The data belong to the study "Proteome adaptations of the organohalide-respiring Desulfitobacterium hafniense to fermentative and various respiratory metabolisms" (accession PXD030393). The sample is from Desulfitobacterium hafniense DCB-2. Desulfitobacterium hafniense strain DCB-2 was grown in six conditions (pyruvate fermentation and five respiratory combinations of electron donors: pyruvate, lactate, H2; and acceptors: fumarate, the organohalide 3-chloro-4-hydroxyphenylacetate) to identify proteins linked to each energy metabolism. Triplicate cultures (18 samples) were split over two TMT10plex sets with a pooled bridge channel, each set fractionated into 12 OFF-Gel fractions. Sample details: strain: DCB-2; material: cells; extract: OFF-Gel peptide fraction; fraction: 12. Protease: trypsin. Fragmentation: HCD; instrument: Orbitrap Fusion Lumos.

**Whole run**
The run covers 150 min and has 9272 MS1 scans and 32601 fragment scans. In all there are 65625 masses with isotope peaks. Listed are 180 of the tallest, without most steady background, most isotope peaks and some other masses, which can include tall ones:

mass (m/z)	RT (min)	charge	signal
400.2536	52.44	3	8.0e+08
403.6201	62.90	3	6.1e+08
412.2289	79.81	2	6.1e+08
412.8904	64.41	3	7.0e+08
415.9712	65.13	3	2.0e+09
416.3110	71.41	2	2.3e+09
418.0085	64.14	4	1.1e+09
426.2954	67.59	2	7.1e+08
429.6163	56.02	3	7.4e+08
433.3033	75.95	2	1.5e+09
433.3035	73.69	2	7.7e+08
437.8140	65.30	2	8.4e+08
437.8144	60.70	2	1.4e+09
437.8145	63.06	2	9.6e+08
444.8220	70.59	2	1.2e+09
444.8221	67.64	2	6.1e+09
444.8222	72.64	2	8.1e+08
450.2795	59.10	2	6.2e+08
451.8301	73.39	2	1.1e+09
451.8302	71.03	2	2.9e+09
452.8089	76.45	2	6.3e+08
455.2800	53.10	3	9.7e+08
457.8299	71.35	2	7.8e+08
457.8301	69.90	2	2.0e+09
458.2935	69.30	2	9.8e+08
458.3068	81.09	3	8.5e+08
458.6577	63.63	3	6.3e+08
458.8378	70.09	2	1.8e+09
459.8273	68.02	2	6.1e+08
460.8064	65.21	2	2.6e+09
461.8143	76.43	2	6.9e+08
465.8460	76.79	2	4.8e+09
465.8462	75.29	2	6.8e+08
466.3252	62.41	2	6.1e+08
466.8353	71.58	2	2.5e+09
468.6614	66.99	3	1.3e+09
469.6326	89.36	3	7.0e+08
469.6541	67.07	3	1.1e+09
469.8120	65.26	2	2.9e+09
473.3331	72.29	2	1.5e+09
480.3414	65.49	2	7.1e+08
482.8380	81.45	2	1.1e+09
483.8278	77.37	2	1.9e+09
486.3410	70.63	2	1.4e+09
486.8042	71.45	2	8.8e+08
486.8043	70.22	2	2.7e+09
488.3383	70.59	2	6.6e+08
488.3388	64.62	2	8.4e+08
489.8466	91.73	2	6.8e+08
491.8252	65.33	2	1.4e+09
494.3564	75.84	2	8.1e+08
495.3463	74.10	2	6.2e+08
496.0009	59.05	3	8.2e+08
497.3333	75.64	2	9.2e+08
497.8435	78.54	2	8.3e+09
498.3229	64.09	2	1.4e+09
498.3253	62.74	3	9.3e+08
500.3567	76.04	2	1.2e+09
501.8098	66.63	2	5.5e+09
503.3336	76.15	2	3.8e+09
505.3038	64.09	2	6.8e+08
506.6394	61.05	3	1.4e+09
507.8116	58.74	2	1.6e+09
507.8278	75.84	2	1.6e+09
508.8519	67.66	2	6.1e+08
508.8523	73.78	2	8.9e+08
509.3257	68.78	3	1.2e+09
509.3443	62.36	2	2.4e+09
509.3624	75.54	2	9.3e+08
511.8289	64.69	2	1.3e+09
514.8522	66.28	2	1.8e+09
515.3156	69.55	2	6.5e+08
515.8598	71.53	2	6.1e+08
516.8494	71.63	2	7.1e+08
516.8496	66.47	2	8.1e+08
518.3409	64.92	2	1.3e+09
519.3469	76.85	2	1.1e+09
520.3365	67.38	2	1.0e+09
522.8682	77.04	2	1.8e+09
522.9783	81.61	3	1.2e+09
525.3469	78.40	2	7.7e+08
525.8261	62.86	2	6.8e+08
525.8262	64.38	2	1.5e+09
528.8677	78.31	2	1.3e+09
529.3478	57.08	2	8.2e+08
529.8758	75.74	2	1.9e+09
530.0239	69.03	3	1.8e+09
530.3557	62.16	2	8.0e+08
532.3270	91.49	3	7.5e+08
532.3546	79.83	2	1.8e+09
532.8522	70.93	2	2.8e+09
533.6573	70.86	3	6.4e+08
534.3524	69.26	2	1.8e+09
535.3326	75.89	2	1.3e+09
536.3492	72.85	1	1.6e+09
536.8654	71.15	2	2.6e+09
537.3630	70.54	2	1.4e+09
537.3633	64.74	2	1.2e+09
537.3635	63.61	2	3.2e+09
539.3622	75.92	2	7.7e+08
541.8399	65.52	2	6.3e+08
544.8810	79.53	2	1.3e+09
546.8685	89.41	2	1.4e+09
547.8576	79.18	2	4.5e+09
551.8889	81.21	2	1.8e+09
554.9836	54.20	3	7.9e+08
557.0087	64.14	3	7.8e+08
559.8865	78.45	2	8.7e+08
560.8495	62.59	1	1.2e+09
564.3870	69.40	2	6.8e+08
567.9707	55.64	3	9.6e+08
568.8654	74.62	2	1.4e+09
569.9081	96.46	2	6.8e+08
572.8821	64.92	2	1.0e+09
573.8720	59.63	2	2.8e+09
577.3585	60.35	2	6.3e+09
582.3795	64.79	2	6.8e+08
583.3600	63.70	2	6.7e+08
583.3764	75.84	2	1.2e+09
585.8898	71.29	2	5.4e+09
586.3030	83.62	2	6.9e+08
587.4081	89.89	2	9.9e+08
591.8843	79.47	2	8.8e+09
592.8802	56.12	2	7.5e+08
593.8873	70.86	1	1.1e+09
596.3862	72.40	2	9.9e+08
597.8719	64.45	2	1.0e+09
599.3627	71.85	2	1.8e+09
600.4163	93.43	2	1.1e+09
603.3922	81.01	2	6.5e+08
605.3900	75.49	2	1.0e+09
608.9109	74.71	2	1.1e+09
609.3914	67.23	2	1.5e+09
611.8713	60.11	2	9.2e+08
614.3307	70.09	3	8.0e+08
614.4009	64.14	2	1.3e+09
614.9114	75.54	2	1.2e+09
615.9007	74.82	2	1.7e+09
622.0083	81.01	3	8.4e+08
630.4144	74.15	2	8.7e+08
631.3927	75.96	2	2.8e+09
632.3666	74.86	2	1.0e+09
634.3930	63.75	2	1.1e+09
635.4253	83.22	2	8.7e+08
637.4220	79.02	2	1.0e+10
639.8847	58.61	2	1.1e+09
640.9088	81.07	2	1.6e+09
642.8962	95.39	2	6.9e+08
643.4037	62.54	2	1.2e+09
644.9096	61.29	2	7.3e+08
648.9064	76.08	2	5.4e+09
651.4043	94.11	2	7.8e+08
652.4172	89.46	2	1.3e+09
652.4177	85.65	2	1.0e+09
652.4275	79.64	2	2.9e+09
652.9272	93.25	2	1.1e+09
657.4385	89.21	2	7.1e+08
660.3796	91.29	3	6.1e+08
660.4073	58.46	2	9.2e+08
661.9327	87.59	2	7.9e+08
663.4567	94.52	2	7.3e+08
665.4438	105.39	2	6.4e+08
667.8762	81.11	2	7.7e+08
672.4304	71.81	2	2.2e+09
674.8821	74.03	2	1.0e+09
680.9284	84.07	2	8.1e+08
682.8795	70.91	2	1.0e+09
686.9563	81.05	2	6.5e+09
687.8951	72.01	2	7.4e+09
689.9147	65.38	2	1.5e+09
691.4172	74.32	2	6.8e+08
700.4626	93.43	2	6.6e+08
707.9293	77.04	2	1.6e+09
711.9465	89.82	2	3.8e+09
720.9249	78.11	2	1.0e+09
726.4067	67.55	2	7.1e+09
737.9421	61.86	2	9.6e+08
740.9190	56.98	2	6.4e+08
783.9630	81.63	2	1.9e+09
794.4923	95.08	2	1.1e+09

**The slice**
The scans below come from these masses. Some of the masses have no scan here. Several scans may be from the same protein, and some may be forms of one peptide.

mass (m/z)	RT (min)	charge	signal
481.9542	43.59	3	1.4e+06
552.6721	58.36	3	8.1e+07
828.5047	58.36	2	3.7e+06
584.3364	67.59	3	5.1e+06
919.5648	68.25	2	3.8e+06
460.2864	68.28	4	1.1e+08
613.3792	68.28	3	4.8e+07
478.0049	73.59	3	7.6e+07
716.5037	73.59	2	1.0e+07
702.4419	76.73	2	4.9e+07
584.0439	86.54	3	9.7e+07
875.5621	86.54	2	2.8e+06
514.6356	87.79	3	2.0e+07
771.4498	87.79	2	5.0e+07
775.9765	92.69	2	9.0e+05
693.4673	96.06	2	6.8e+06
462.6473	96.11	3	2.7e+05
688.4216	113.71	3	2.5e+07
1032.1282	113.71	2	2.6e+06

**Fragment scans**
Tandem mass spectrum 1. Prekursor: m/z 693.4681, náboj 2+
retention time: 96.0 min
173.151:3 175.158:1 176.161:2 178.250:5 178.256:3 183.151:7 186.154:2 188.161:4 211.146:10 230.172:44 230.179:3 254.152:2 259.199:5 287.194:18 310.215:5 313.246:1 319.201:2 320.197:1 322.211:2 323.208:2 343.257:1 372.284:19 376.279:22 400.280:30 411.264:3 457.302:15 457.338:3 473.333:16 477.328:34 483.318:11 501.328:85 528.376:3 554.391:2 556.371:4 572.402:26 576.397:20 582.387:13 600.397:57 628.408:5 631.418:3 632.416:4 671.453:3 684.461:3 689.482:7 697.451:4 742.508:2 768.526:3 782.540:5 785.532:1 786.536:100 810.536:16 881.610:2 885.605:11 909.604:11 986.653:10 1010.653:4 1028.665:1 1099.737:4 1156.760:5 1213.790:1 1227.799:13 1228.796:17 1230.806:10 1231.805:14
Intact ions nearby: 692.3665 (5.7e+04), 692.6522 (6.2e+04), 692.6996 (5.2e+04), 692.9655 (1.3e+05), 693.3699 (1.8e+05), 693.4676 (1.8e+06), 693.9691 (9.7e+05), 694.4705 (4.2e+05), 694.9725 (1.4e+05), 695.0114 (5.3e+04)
Suggested sequence: (tmt)-GLTVPLVTK(tmt)
Posterior probability: 99%
Protein: Tyrosine--tRNA ligase (tyrS, B8G0N6)
Assigned peaks: 183.151 [internal PL-CO] | 211.146 [internal PL] | 230.172 [tag ion] | 259.199 [a1] | 287.194 [b1] | 310.215 [internal VPL] | 372.284 [a2] | 376.279 [y1] | 400.280 [b2] | 411.264 [internal LTVP] | 473.333 [a3] | 477.328 [y2] | 483.318 [b3-H2O] | 501.328 [b3] | 572.402 [a4] | 576.397 [y3] | 582.387 [b4-H2O] | 600.397 [b4] | 684.461 [prec-H2O(2+)] | 689.482 [y4] | 697.451 [b5] | 768.526 [y5-H2O] | 782.540 [a6] | 786.536 [y5] | 810.536 [b6] | 881.610 [a7] | 885.605 [y6] | 909.604 [b7] | 986.653 [y7] | 1010.653 [b8] | 1099.737 [y8]

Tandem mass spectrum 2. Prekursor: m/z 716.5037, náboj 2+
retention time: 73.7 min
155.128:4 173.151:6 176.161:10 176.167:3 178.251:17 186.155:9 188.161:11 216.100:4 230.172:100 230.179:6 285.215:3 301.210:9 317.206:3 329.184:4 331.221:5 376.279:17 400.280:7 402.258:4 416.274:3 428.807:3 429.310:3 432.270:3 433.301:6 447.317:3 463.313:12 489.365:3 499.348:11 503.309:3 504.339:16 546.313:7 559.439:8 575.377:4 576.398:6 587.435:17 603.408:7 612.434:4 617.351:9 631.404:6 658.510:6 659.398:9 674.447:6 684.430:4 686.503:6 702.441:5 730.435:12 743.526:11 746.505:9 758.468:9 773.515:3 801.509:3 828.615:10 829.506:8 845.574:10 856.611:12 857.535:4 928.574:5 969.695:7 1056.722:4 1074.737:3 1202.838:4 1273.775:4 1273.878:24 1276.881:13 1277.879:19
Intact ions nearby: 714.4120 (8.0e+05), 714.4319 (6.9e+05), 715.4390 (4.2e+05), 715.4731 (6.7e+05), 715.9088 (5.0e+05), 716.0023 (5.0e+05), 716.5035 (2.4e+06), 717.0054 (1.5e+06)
Suggested sequence: (tmt)-K(tmt)VGILSK(tmt)
Posterior probability: 99%
Protein: NADH-quinone oxidoreductase subunit D (nuoD, Q24UB8)
Assigned peaks: 230.172 [tag ion] | 376.279 [y1] | 428.807 [b4(2+)] | 429.310 [b4(2+) 13C] | 463.313 [y2] | 559.439 [a1] | 576.398 [y3] | 587.435 [b1] | 658.510 [a2] | 686.503 [b2] | 743.526 [b3] | 746.505 [y5] | 828.615 [a4] | 845.574 [y6] | 856.611 [b4] | 969.695 [b5] | 1056.722 [b6]

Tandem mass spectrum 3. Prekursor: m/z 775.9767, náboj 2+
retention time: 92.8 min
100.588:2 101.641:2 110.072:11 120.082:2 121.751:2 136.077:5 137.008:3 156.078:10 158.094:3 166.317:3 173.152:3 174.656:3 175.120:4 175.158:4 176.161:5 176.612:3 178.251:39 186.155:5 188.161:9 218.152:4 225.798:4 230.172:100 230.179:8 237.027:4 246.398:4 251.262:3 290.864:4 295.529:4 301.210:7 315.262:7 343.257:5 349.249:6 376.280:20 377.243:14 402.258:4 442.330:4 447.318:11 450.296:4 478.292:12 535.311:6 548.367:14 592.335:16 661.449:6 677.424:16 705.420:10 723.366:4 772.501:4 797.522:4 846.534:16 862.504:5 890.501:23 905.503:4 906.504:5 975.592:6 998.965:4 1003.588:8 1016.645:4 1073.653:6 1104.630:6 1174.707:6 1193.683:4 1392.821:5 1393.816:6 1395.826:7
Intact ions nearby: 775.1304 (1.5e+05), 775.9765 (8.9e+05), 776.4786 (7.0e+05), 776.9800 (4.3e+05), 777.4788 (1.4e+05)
Suggested sequence: (tmt)-FTGGIANLTAK(tmt)
Posterior probability: 99%
Protein: Tyrosine--tRNA ligase (tyrS, B8G0N6)
Assigned peaks: 120.082 [F immonium] | 230.172 [tag ion] | 349.249 [a1] | 376.280 [y1] | 377.243 [b1] | 447.318 [y2] | 450.296 [a2] | 478.292 [b2] | 535.311 [b3] | 548.367 [y3] | 592.335 [b4] | 661.449 [y4] | 677.424 [a5] | 705.420 [b5] | 846.534 [y6] | 862.504 [a7] | 890.501 [b7] | 975.592 [a8] | 1003.588 [b8] | 1016.645 [y8] | 1073.653 [y9] | 1104.630 [b9] | 1174.707 [y10]

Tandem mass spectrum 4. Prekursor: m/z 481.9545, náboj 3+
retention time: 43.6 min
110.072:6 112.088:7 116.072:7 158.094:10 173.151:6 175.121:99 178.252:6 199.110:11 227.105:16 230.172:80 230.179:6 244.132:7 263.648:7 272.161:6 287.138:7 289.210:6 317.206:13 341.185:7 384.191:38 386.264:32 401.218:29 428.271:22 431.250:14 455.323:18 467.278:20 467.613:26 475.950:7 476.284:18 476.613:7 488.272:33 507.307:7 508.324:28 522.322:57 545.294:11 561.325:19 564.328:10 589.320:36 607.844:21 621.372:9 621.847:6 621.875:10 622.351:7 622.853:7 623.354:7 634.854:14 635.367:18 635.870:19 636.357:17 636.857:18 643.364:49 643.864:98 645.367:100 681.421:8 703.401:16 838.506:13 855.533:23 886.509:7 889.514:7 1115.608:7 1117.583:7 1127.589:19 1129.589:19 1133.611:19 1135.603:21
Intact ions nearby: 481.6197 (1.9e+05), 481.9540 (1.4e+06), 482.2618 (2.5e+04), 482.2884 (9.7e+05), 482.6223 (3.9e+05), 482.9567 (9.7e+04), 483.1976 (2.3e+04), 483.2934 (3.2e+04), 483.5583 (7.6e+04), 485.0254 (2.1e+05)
Suggested sequence: (tmt)-SNGTPK(tmt)PER
Posterior probability: 99%
Protein: NADH-quinone oxidoreductase subunit D (nuoD, Q24UB8)
Assigned peaks: 112.088 [R-NH3 immonium] | 158.094 [y1-NH3] | 175.121 [y1] | 230.172 [tag ion] | 287.138 [y2-NH3] | 289.210 [a1] | 317.206 [b1] | 384.191 [y3-NH3] | 401.218 [y3] | 428.271 [y5(2+)] | 431.250 [b2] | 475.950 [prec-H2O(3+)] | 488.272 [b3] | 507.307 [y7(2+)] | 522.322 [b6(2+)] | 561.325 [a4] | 564.328 [y8(2+)] | 589.320 [b4] | 635.367 [b8(2+)] | 635.870 [b8(2+) 13C] | 681.421 [internal PK(tmt)PE] | 838.506 [y5-NH3] | 855.533 [y5]

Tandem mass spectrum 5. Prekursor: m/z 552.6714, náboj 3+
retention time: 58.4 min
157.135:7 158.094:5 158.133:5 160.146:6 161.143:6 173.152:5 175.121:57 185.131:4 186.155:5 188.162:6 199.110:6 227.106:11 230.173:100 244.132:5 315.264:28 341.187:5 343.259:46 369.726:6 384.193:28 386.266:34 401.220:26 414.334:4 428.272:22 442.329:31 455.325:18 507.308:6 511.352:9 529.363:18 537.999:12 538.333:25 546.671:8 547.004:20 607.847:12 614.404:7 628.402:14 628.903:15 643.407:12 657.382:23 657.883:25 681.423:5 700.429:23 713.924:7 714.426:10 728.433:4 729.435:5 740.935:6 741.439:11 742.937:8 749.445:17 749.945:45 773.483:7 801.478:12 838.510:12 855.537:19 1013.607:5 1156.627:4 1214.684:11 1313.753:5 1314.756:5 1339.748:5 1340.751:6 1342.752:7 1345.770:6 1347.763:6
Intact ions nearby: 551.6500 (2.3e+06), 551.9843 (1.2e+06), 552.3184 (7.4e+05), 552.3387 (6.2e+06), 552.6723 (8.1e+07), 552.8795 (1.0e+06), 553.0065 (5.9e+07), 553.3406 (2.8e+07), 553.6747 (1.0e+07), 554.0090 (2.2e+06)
Against scan 4, this peptide measures about 212.15 Da heavier. Recurring here: that scan's y1, y3, y5, y5(2+) and y7(2+). Moved by the same mass, divided by the ion's charge: that scan's b1 to 529.363 (b3 here), b2 to 643.407 (b4 here), b3 to 700.429 (b5 here), b4 to 801.478 (b6 here), b6(2+) to 628.402 (b8(2+) here).
Suggested sequence: (tmt)-IVSNGTPK(tmt)PER
Posterior probability: 99%
Protein: NADH-quinone oxidoreductase subunit D (nuoD, Q24UB8)
Assigned peaks: 158.094 [y1-NH3] | 175.121 [y1] | 199.110 [internal TP] | 227.106 [internal PE] | 230.173 [tag ion] | 315.264 [a1] | 343.259 [b1] | 384.193 [y3-NH3] | 401.220 [y3] | 414.334 [a2] | 428.272 [y5(2+)] | 442.329 [b2] | 455.325 [internal PK(tmt)] | 507.308 [y7(2+)] | 511.352 [b3-H2O] | 529.363 [b3] | 546.671 [prec-H2O(3+)] | 547.004 [prec-NH3(3+)] | 607.847 [y9(2+)] | 628.402 [b8(2+)] | 628.903 [b8(2+) 13C] | 643.407 [b4] | 657.382 [y10(2+)] | 657.883 [y10(2+) 13C] | 681.423 [internal PK(tmt)PE] | 700.429 [b5] | 773.483 [a6] | 801.478 [b6] | 838.510 [y5-NH3] | 855.537 [y5] | 1013.607 [y7] | 1214.684 [y9] | 1313.753 [y10] | 1314.756 [y10 13C]

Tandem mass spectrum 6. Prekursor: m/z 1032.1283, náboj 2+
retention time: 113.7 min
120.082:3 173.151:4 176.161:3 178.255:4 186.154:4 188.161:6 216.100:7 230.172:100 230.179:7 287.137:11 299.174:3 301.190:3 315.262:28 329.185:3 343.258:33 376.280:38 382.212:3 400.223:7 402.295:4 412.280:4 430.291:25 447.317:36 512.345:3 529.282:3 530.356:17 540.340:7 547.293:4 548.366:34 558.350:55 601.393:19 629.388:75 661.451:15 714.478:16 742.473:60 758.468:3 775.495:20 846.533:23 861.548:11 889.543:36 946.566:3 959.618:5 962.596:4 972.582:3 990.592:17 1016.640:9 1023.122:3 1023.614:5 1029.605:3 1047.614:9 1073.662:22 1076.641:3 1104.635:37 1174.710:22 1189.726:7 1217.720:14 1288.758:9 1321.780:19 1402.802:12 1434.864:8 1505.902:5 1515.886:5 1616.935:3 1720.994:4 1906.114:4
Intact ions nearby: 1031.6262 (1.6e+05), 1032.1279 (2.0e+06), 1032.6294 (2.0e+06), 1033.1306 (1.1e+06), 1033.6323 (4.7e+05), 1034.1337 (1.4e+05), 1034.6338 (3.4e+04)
Compared with scan 3, the neutral mass is about 512.30 Da heavier. The peaks in common include scan 3's y1, y2, y3, y4, y6, y8, y9 and y10. Moved by the same mass: that scan's b1 to 889.543 (b6 here), b2 to 990.592 (b7 here), b3 to 1047.614 (b8 here), b4 to 1104.635 (b9 here), b5 to 1217.720 (b10 here).
Suggested sequence: (tmt)-ISQALFTGGIANLTAK(tmt)
Posterior probability: 99%
Protein: Tyrosine--tRNA ligase (tyrS, B8G0N6)
Assigned peaks: 120.082 [F immonium] | 216.100 [internal SQ] | 230.172 [tag ion] | 287.137 [internal SQA] | 299.174 [internal IAN] | 315.262 [a1] | 329.185 [internal NLT] | 343.258 [b1] | 376.280 [y1] | 400.223 [internal SQAL] | 402.295 [a2] | 412.280 [b2-H2O] | 430.291 [b2] | 447.317 [y2] | 530.356 [a3] | 540.340 [b3-H2O] | 548.366 [y3] | 558.350 [b3] | 601.393 [a4] | 629.388 [b4] | 661.451 [y4] | 714.478 [a5] | 742.473 [b5] | 758.468 [y5-NH3] | 775.495 [y5] | 846.533 [y6] | 861.548 [a6] | 889.543 [b6] | 959.618 [y7] | 962.596 [a7] | 972.582 [b7-H2O] | 990.592 [b7] | 1016.640 [y8] | 1023.122 [prec-H2O(2+)] | 1023.614 [prec-NH3(2+)] | 1029.605 [b8-H2O] | 1047.614 [b8] | 1073.662 [y9] | 1076.641 [a9] | 1104.635 [b9] | 1174.710 [y10] | 1189.726 [a10] | 1217.720 [b10] | 1288.758 [b11] | 1321.780 [y11] | 1402.802 [b12] | 1434.864 [y12] | 1505.902 [y13] | 1515.886 [b13] | 1616.935 [b14] | 1720.994 [y15]

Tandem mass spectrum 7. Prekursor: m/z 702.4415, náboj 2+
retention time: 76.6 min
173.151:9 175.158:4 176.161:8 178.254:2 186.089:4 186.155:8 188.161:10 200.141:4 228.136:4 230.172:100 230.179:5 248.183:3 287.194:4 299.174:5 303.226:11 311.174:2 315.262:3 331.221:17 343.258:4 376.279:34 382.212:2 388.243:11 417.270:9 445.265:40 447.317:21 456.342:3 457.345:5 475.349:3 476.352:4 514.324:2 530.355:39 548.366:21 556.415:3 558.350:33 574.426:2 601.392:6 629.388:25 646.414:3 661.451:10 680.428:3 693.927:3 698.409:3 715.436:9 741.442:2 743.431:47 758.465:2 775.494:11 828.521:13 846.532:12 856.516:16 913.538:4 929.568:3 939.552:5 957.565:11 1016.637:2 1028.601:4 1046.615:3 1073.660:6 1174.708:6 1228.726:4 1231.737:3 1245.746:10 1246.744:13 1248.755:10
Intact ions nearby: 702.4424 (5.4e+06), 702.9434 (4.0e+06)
Relative to scan 3, this peptide measures about 147.07 Da lighter. The peaks in common include that scan's y1, y2, y3, y4, y6, y8 and y9. Shifted by that mass: scan 3's b2 to 331.221 (b1 here), b3 to 388.243 (b2 here), b4 to 445.265 (b3 here), b5 to 558.350 (b4 here), b7 to 743.431 (b6 here).
Suggested sequence: (tmt)-TGGIANLTAK(tmt)
Posterior probability: 99%
Protein: Tyrosine--tRNA ligase (tyrS, B8G0N6)
Assigned peaks: 186.089 [internal AN] | 200.141 [internal NL-CO] | 228.136 [internal NL] | 230.172 [tag ion] | 299.174 [internal IAN] | 303.226 [a1] | 331.221 [b1] | 376.279 [y1] | 388.243 [b2] | 417.270 [a3] | 445.265 [b3] | 447.317 [y2] | 530.355 [y3-H2O] | 548.366 [y3] | 558.350 [b4] | 601.392 [a5] | 629.388 [b5] | 661.451 [y4] | 693.927 [prec-NH3(2+)] | 715.436 [a6] | 743.431 [b6] | 758.465 [y5-NH3] | 775.494 [y5] | 828.521 [y6-H2O] | 846.532 [y6] | 856.516 [b7] | 929.568 [a8] | 939.552 [b8-H2O] | 957.565 [b8] | 1016.637 [y8] | 1028.601 [b9] | 1073.660 [y9]

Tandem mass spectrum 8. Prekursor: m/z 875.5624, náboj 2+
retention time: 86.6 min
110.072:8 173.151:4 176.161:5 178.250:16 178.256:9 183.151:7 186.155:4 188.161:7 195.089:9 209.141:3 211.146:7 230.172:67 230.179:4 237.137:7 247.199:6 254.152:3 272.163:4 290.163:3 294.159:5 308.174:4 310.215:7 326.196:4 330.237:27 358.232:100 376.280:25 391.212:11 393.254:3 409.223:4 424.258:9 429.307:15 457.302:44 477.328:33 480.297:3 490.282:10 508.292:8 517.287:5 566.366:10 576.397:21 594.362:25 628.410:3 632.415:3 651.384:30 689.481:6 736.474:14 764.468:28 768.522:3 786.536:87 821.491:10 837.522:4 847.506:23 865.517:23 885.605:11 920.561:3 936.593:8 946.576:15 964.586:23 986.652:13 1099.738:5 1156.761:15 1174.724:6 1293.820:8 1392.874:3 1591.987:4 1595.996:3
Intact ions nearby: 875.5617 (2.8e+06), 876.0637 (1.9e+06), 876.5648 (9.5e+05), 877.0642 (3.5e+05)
Against scan 1, this peptide measures about 364.19 Da heavier. The peaks in common include scan 1's y1, y2, y3, y4, y5, y6, y7 and y8. Shifted by that mass: scan 1's b1 to 651.384 (b4 here), b2 to 764.468 (b5 here), b3 to 865.517 (b6 here), b4 to 964.586 (b7 here), b6 to 1174.724 (b9 here).
Suggested sequence: (tmt)-QVHGLTVPLVTK(tmt)
Posterior probability: 99%
Protein: Tyrosine--tRNA ligase (tyrS, B8G0N6)
Assigned peaks: 110.072 [H immonium] | 183.151 [internal PL-CO] | 195.089 [internal HG] | 209.141 [internal VH-CO] | 211.146 [internal PL] | 230.172 [tag ion] | 237.137 [internal VH] | 254.152 [internal GLT-H2O] | 272.163 [internal GLT] | 294.159 [internal VHG] | 308.174 [internal HGL] | 310.215 [internal VPL] | 330.237 [a1] | 358.232 [b1] | 376.280 [y1] | 409.223 [internal HGLT] | 424.258 [b6-H2O(2+)] | 429.307 [a2] | 457.302 [b2] | 477.328 [y2] | 566.366 [a3] | 576.397 [y3] | 594.362 [b3] | 651.384 [b4] | 689.481 [y4] | 736.474 [a5] | 764.468 [b5] | 768.522 [y5-H2O] | 786.536 [y5] | 837.522 [a6] | 847.506 [b6-H2O] | 865.517 [b6] | 885.605 [y6] | 936.593 [a7] | 946.576 [b7-H2O] | 964.586 [b7] | 986.652 [y7] | 1099.738 [y8] | 1156.761 [y9] | 1174.724 [b9] | 1293.820 [y10]

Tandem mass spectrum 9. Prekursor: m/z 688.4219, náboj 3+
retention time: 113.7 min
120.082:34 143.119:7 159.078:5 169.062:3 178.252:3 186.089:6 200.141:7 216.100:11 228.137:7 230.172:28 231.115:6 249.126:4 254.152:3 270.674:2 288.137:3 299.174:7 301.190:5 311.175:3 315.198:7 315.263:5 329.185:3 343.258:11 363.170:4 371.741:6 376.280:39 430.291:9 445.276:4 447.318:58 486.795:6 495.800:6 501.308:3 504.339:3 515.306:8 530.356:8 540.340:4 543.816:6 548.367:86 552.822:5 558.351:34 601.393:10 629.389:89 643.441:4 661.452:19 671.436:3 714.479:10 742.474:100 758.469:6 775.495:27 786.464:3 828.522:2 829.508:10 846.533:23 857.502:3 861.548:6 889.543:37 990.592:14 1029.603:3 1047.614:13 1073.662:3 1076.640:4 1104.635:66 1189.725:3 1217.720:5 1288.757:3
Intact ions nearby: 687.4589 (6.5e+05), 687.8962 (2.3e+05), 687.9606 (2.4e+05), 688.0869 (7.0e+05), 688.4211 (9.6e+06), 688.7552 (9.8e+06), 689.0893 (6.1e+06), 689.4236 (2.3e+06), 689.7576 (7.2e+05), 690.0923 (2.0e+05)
Same neutral mass as scan 6, at another charge and at about the same time. The peaks in common include scan 6's b11, y1, y2, y3, y4, y5, y6 and y9.
Suggested sequence: (tmt)-ISQALFTGGIANLTAK(tmt)
Posterior probability: 99%
Protein: Tyrosine--tRNA ligase (tyrS, B8G0N6)
Assigned peaks: 120.082 [F immonium] | 159.078 [internal TG] | 186.089 [internal AN] | 200.141 [internal NL-CO] | 216.100 [internal SQ] | 228.137 [internal NL] | 230.172 [tag ion] | 231.115 [internal FT-H2O] | 249.126 [internal FT] | 299.174 [internal IAN] | 311.175 [internal NLT-H2O] | 315.263 [a1] | 329.185 [internal NLT] | 343.258 [b1] | 363.170 [internal FTGG] | 376.280 [y1] | 430.291 [b2] | 447.318 [y2] | 530.356 [a3] | 540.340 [b3-H2O] | 548.367 [y3] | 558.351 [b3] | 601.393 [a4] | 629.389 [b4] | 643.441 [y4-H2O] | 661.452 [y4] | 714.479 [a5] | 742.474 [b5] | 758.469 [y5-NH3] | 775.495 [y5] | 828.522 [y6-H2O] | 829.508 [y6-NH3] | 846.533 [y6] | 861.548 [a6] | 889.543 [b6] | 990.592 [b7] | 1029.603 [b8-H2O] | 1047.614 [b8] | 1073.662 [y9] | 1076.640 [a9] | 1104.635 [b9] | 1189.725 [a10] | 1217.720 [b10] | 1288.757 [b11]

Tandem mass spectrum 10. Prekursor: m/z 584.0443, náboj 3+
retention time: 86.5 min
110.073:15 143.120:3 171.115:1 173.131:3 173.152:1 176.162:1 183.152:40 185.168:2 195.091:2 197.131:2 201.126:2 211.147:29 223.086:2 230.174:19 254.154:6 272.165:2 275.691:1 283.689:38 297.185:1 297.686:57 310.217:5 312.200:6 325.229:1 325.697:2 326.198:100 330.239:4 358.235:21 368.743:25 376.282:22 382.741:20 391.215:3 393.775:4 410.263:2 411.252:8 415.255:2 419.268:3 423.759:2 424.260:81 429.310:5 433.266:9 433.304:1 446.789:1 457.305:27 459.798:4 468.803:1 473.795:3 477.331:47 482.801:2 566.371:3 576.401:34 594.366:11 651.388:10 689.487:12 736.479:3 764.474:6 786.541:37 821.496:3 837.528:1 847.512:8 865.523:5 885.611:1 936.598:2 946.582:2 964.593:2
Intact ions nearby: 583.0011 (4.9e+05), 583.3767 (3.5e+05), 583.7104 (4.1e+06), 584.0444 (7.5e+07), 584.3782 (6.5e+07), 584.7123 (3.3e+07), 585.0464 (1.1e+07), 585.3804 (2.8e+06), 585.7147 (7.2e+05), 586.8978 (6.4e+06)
The same neutral mass as scan 8, in a different charge state and at about the same time. Shared peaks include that scan's b6, b7, y1, y2, y3, y4, y5 and y6.
Suggested sequence: (tmt)-QVHGLTVPLVTK(tmt)
Posterior probability: 99%
Protein: Tyrosine--tRNA ligase (tyrS, B8G0N6)
Assigned peaks: 110.073 [H immonium] | 143.120 [internal GL-CO] | 171.115 [internal GL] | 173.131 [internal TV-CO] | 183.152 [internal PL-CO] | 195.091 [internal HG] | 197.131 [internal VP] | 201.126 [internal TV] | 211.147 [internal PL] | 230.174 [tag ion] | 254.154 [internal GLT-H2O] | 272.165 [internal GLT] | 297.686 [b3(2+)] | 310.217 [internal VPL] | 326.198 [b4(2+)] | 330.239 [a1] | 358.235 [b1] | 376.282 [y1] | 382.741 [b5(2+)] | 393.775 [y5(2+)] | 424.260 [b6-H2O(2+)] | 429.310 [a2] | 433.266 [b6(2+)] | 457.305 [b2] | 473.795 [b7-H2O(2+)] | 477.331 [y2] | 482.801 [b7(2+)] | 566.371 [a3] | 576.401 [y3] | 594.366 [b3] | 651.388 [b4] | 689.487 [y4] | 736.479 [a5] | 764.474 [b5] | 786.541 [y5] | 837.528 [a6] | 847.512 [b6-H2O] | 865.523 [b6] | 885.611 [y6] | 936.598 [a7] | 946.582 [b7-H2O] | 964.593 [b7]

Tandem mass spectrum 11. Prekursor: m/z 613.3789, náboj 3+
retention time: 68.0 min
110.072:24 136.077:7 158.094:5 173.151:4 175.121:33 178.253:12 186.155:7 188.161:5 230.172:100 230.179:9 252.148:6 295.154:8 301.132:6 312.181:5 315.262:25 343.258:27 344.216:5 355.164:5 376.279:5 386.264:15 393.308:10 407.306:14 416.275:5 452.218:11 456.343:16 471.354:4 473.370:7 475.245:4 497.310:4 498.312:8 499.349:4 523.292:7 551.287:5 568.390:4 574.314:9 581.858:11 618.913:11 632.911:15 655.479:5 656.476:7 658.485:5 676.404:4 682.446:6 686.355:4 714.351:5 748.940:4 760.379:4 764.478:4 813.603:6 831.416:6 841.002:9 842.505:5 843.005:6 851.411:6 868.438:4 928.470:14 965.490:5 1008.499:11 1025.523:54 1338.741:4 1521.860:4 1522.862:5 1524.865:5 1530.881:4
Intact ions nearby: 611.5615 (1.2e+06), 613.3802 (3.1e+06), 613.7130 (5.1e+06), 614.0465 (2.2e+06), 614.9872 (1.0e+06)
Suggested sequence: (tmt)-IIK(tmt)PPAGEVYHR
Posterior probability: 99%
Protein: NADH-quinone oxidoreductase subunit D (nuoD, Q24UB8)
Assigned peaks: 110.072 [H immonium] | 136.077 [Y immonium] | 158.094 [y1-NH3] | 175.121 [y1] | 230.172 [tag ion] | 295.154 [y2-NH3] | 301.132 [internal YH] | 312.181 [y2] | 315.262 [a1] | 343.258 [b1] | 355.164 [internal PAGE] | 407.306 [b3(2+)] | 452.218 [internal PPAGE] | 456.343 [b2] | 471.354 [internal IK(tmt)] | 475.245 [y3] | 551.287 [internal PPAGEV] | 568.390 [b7(2+)] | 574.314 [y4] | 632.911 [b8(2+)] | 682.446 [b9(2+)] | 760.379 [y6] | 813.603 [b3] | 831.416 [y7] | 928.470 [y8] | 1008.499 [y9-NH3] | 1025.523 [y9]

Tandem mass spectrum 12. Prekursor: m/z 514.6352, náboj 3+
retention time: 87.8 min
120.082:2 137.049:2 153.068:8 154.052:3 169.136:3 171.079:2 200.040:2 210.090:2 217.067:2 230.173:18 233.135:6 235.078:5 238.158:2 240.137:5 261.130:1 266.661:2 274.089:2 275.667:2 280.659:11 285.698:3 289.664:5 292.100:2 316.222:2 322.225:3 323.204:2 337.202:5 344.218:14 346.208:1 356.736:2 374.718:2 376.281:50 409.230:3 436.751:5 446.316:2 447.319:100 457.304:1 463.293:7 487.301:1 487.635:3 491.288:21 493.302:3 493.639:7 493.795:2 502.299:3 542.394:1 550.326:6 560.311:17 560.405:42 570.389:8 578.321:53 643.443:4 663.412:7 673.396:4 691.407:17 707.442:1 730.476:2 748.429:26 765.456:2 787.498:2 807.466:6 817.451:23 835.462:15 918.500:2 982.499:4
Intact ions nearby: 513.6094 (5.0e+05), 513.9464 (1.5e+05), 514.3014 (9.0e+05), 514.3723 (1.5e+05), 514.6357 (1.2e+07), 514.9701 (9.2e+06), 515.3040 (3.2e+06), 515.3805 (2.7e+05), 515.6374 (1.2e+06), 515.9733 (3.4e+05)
Suggested sequence: (tmt)-NFSLGSM(ox)LAK(tmt)
Posterior probability: 99%
Protein: Tyrosine--tRNA ligase (tyrS, B8G0N6)
Assigned peaks: 120.082 [F immonium] | 217.067 [internal SM(ox)-H2O] | 230.173 [tag ion] | 233.135 [internal M(ox)L-CO] | 235.078 [internal SM(ox)] | 261.130 [internal M(ox)L] | 274.089 [internal GSM(ox)-H2O] | 292.100 [internal GSM(ox)] | 316.222 [a1] | 344.218 [b1] | 376.281 [y1] | 447.319 [y2] | 463.293 [a2] | 491.288 [b2] | 493.302 [prec-CH4SO(3+)] | 542.394 [y3-H2O] | 550.326 [a3] | 560.311 [b3-H2O] | 560.405 [y3] | 578.321 [b3] | 643.443 [y4-CH4SO] | 663.412 [a4] | 673.396 [b4-H2O] | 691.407 [b4] | 707.442 [y4] | 730.476 [y5-CH4SO] | 748.429 [b5] | 787.498 [y6-CH4SO] | 807.466 [a6] | 817.451 [b6-H2O] | 835.462 [b6] | 918.500 [b7-CH4SO] | 982.499 [b7]

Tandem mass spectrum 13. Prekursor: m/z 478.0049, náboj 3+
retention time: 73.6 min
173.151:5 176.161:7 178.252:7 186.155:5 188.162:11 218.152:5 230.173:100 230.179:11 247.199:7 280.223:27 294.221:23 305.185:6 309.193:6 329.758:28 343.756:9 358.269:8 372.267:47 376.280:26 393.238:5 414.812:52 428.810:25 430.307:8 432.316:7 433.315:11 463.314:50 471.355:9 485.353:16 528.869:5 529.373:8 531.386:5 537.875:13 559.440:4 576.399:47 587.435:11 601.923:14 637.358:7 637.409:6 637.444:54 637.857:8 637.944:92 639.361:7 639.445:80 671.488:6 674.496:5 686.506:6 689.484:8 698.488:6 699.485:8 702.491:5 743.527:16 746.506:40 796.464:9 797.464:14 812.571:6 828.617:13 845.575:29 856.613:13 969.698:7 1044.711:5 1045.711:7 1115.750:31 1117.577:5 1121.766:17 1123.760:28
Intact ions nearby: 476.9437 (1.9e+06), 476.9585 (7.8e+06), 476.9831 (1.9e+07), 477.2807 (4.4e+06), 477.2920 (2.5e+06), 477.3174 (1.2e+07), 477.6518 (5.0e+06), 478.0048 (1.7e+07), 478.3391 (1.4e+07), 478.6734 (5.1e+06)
Same neutral mass as scan 2, at another charge and at about the same time. Recurring here: scan 2's b4, b4(2+), b5, y1, y2, y3, y5 and y6.
Suggested sequence: (tmt)-K(tmt)VGILSK(tmt)
Posterior probability: 99%
Protein: NADH-quinone oxidoreductase subunit D (nuoD, Q24UB8)
Assigned peaks: 230.173 [tag ion] | 294.221 [b1(2+)] | 343.756 [b2(2+)] | 358.269 [y1-H2O] | 372.267 [b3(2+)] | 376.280 [y1] | 428.810 [b4(2+)] | 463.314 [y2] | 485.353 [b5(2+)] | 528.869 [b6(2+)] | 559.440 [a1] | 576.399 [y3] | 587.435 [b1] | 686.506 [b2] | 689.484 [y4] | 743.527 [b3] | 746.506 [y5] | 828.617 [a4] | 845.575 [y6] | 856.613 [b4] | 969.698 [b5]

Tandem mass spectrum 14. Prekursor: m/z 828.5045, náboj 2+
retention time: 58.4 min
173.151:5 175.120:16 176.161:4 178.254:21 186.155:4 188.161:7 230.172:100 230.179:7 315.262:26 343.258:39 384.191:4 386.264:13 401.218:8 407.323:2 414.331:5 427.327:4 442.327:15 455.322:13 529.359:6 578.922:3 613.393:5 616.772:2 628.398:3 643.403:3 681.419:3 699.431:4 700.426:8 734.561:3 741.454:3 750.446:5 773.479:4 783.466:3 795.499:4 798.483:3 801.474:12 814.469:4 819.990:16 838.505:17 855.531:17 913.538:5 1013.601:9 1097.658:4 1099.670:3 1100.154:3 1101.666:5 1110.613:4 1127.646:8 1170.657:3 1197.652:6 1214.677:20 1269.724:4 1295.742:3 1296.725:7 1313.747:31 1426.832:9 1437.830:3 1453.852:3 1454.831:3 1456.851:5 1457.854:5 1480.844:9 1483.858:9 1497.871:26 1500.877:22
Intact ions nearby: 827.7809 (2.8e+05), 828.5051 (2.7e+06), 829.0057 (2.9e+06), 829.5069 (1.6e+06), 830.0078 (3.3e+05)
Same neutral mass as scan 5, at another charge and at about the same time. The peaks in common include scan 5's b6, b8(2+), y1, y3, y5, y7, y9 and y10.
Suggested sequence: (tmt)-IVSNGTPK(tmt)PER
Posterior probability: 99%
Protein: NADH-quinone oxidoreductase subunit D (nuoD, Q24UB8)
Assigned peaks: 175.120 [y1] | 230.172 [tag ion] | 315.262 [a1] | 343.258 [b1] | 384.191 [y3-NH3] | 401.218 [y3] | 414.331 [a2] | 427.327 [internal PK(tmt)-CO] | 442.327 [b2] | 455.322 [internal PK(tmt)] | 529.359 [b3] | 613.393 [internal GTPK(tmt)] | 628.398 [b8(2+)] | 643.403 [b4] | 681.419 [internal PK(tmt)PE] | 700.426 [b5] | 773.479 [a6] | 783.466 [b6-H2O] | 801.474 [b6] | 819.990 [prec-NH3(2+)] | 838.505 [y5-NH3] | 855.531 [y5] | 1013.601 [y7] | 1110.613 [y8-NH3] | 1127.646 [y8] | 1197.652 [y9-NH3] | 1214.677 [y9] | 1295.742 [y10-H2O] | 1296.725 [y10-NH3] | 1313.747 [y10]

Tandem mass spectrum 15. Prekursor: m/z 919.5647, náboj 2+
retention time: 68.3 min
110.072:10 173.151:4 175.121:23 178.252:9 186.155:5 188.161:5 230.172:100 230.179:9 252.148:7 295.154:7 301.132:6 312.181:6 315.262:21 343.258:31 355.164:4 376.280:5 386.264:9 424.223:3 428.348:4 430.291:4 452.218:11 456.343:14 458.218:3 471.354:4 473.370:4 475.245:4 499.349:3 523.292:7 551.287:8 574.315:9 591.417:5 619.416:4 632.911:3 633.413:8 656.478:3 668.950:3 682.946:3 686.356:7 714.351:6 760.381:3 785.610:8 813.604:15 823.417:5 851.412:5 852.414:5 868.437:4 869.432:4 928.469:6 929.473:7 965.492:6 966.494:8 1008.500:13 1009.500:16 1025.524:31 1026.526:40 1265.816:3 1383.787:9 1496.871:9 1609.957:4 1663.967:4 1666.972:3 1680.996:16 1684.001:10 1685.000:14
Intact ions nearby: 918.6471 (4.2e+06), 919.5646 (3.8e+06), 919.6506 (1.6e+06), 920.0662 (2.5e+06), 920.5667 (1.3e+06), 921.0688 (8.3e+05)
Same neutral mass as scan 11, at another charge and at about the same time. Shared peaks include scan 11's b8(2+), y1, y2, y3, y4, y6, y8 and y9.
Suggested sequence: (tmt)-IIK(tmt)PPAGEVYHR
Posterior probability: 99%
Protein: NADH-quinone oxidoreductase subunit D (nuoD, Q24UB8)
Assigned peaks: 110.072 [H immonium] | 175.121 [y1] | 230.172 [tag ion] | 295.154 [y2-NH3] | 312.181 [y2] | 315.262 [a1] | 343.258 [b1] | 355.164 [internal PAGE] | 428.348 [a2] | 452.218 [internal PPAGE] | 456.343 [b2] | 458.218 [y3-NH3] | 475.245 [y3] | 551.287 [internal PPAGEV] | 574.315 [y4] | 632.911 [b8(2+)] | 760.381 [y6] | 785.610 [a3] | 813.604 [b3] | 928.469 [y8] | 1008.500 [y9-NH3] | 1009.500 [y9-NH3 13C] | 1025.524 [y9] | 1026.526 [y9 13C]

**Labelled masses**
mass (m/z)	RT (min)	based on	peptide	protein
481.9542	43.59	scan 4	(tmt)-SNGTPK(tmt)PER	nuoD
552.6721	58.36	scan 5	(tmt)-IVSNGTPK(tmt)PER	nuoD
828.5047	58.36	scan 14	(tmt)-IVSNGTPK(tmt)PER	nuoD
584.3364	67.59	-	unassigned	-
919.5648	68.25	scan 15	(tmt)-IIK(tmt)PPAGEVYHR	nuoD
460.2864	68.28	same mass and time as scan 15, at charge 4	(tmt)-IIK(tmt)PPAGEVYHR	nuoD
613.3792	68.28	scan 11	(tmt)-IIK(tmt)PPAGEVYHR	nuoD
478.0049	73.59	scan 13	(tmt)-K(tmt)VGILSK(tmt)	nuoD
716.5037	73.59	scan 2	(tmt)-K(tmt)VGILSK(tmt)	nuoD
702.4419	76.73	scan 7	(tmt)-TGGIANLTAK(tmt)	tyrS
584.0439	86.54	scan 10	(tmt)-QVHGLTVPLVTK(tmt)	tyrS
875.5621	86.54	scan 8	(tmt)-QVHGLTVPLVTK(tmt)	tyrS
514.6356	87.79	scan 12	(tmt)-NFSLGSM(ox)LAK(tmt)	tyrS
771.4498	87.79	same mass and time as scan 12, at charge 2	(tmt)-NFSLGSM(ox)LAK(tmt)	tyrS
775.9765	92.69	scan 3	(tmt)-FTGGIANLTAK(tmt)	tyrS
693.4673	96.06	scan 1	(tmt)-GLTVPLVTK(tmt)	tyrS
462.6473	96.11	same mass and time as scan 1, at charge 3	(tmt)-GLTVPLVTK(tmt)	tyrS
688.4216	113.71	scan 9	(tmt)-ISQALFTGGIANLTAK(tmt)	tyrS
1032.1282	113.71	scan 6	(tmt)-ISQALFTGGIANLTAK(tmt)	tyrS

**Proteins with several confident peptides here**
- Scans 1, 3, 6, 7, 8, 9, 10 and 12: 6 peptides of Tyrosine--tRNA ligase (tyrS, B8G0N6). These scans cover residues 141-150, 215-226 and 319-334 of its 420 residues.
- Scans 2, 4, 5, 11, 13, 14 and 15: 4 peptides of NADH-quinone oxidoreductase subunit D (nuoD, Q24UB8). These scans cover residues 206-212, 295-306 and 318-328 of its 370 residues.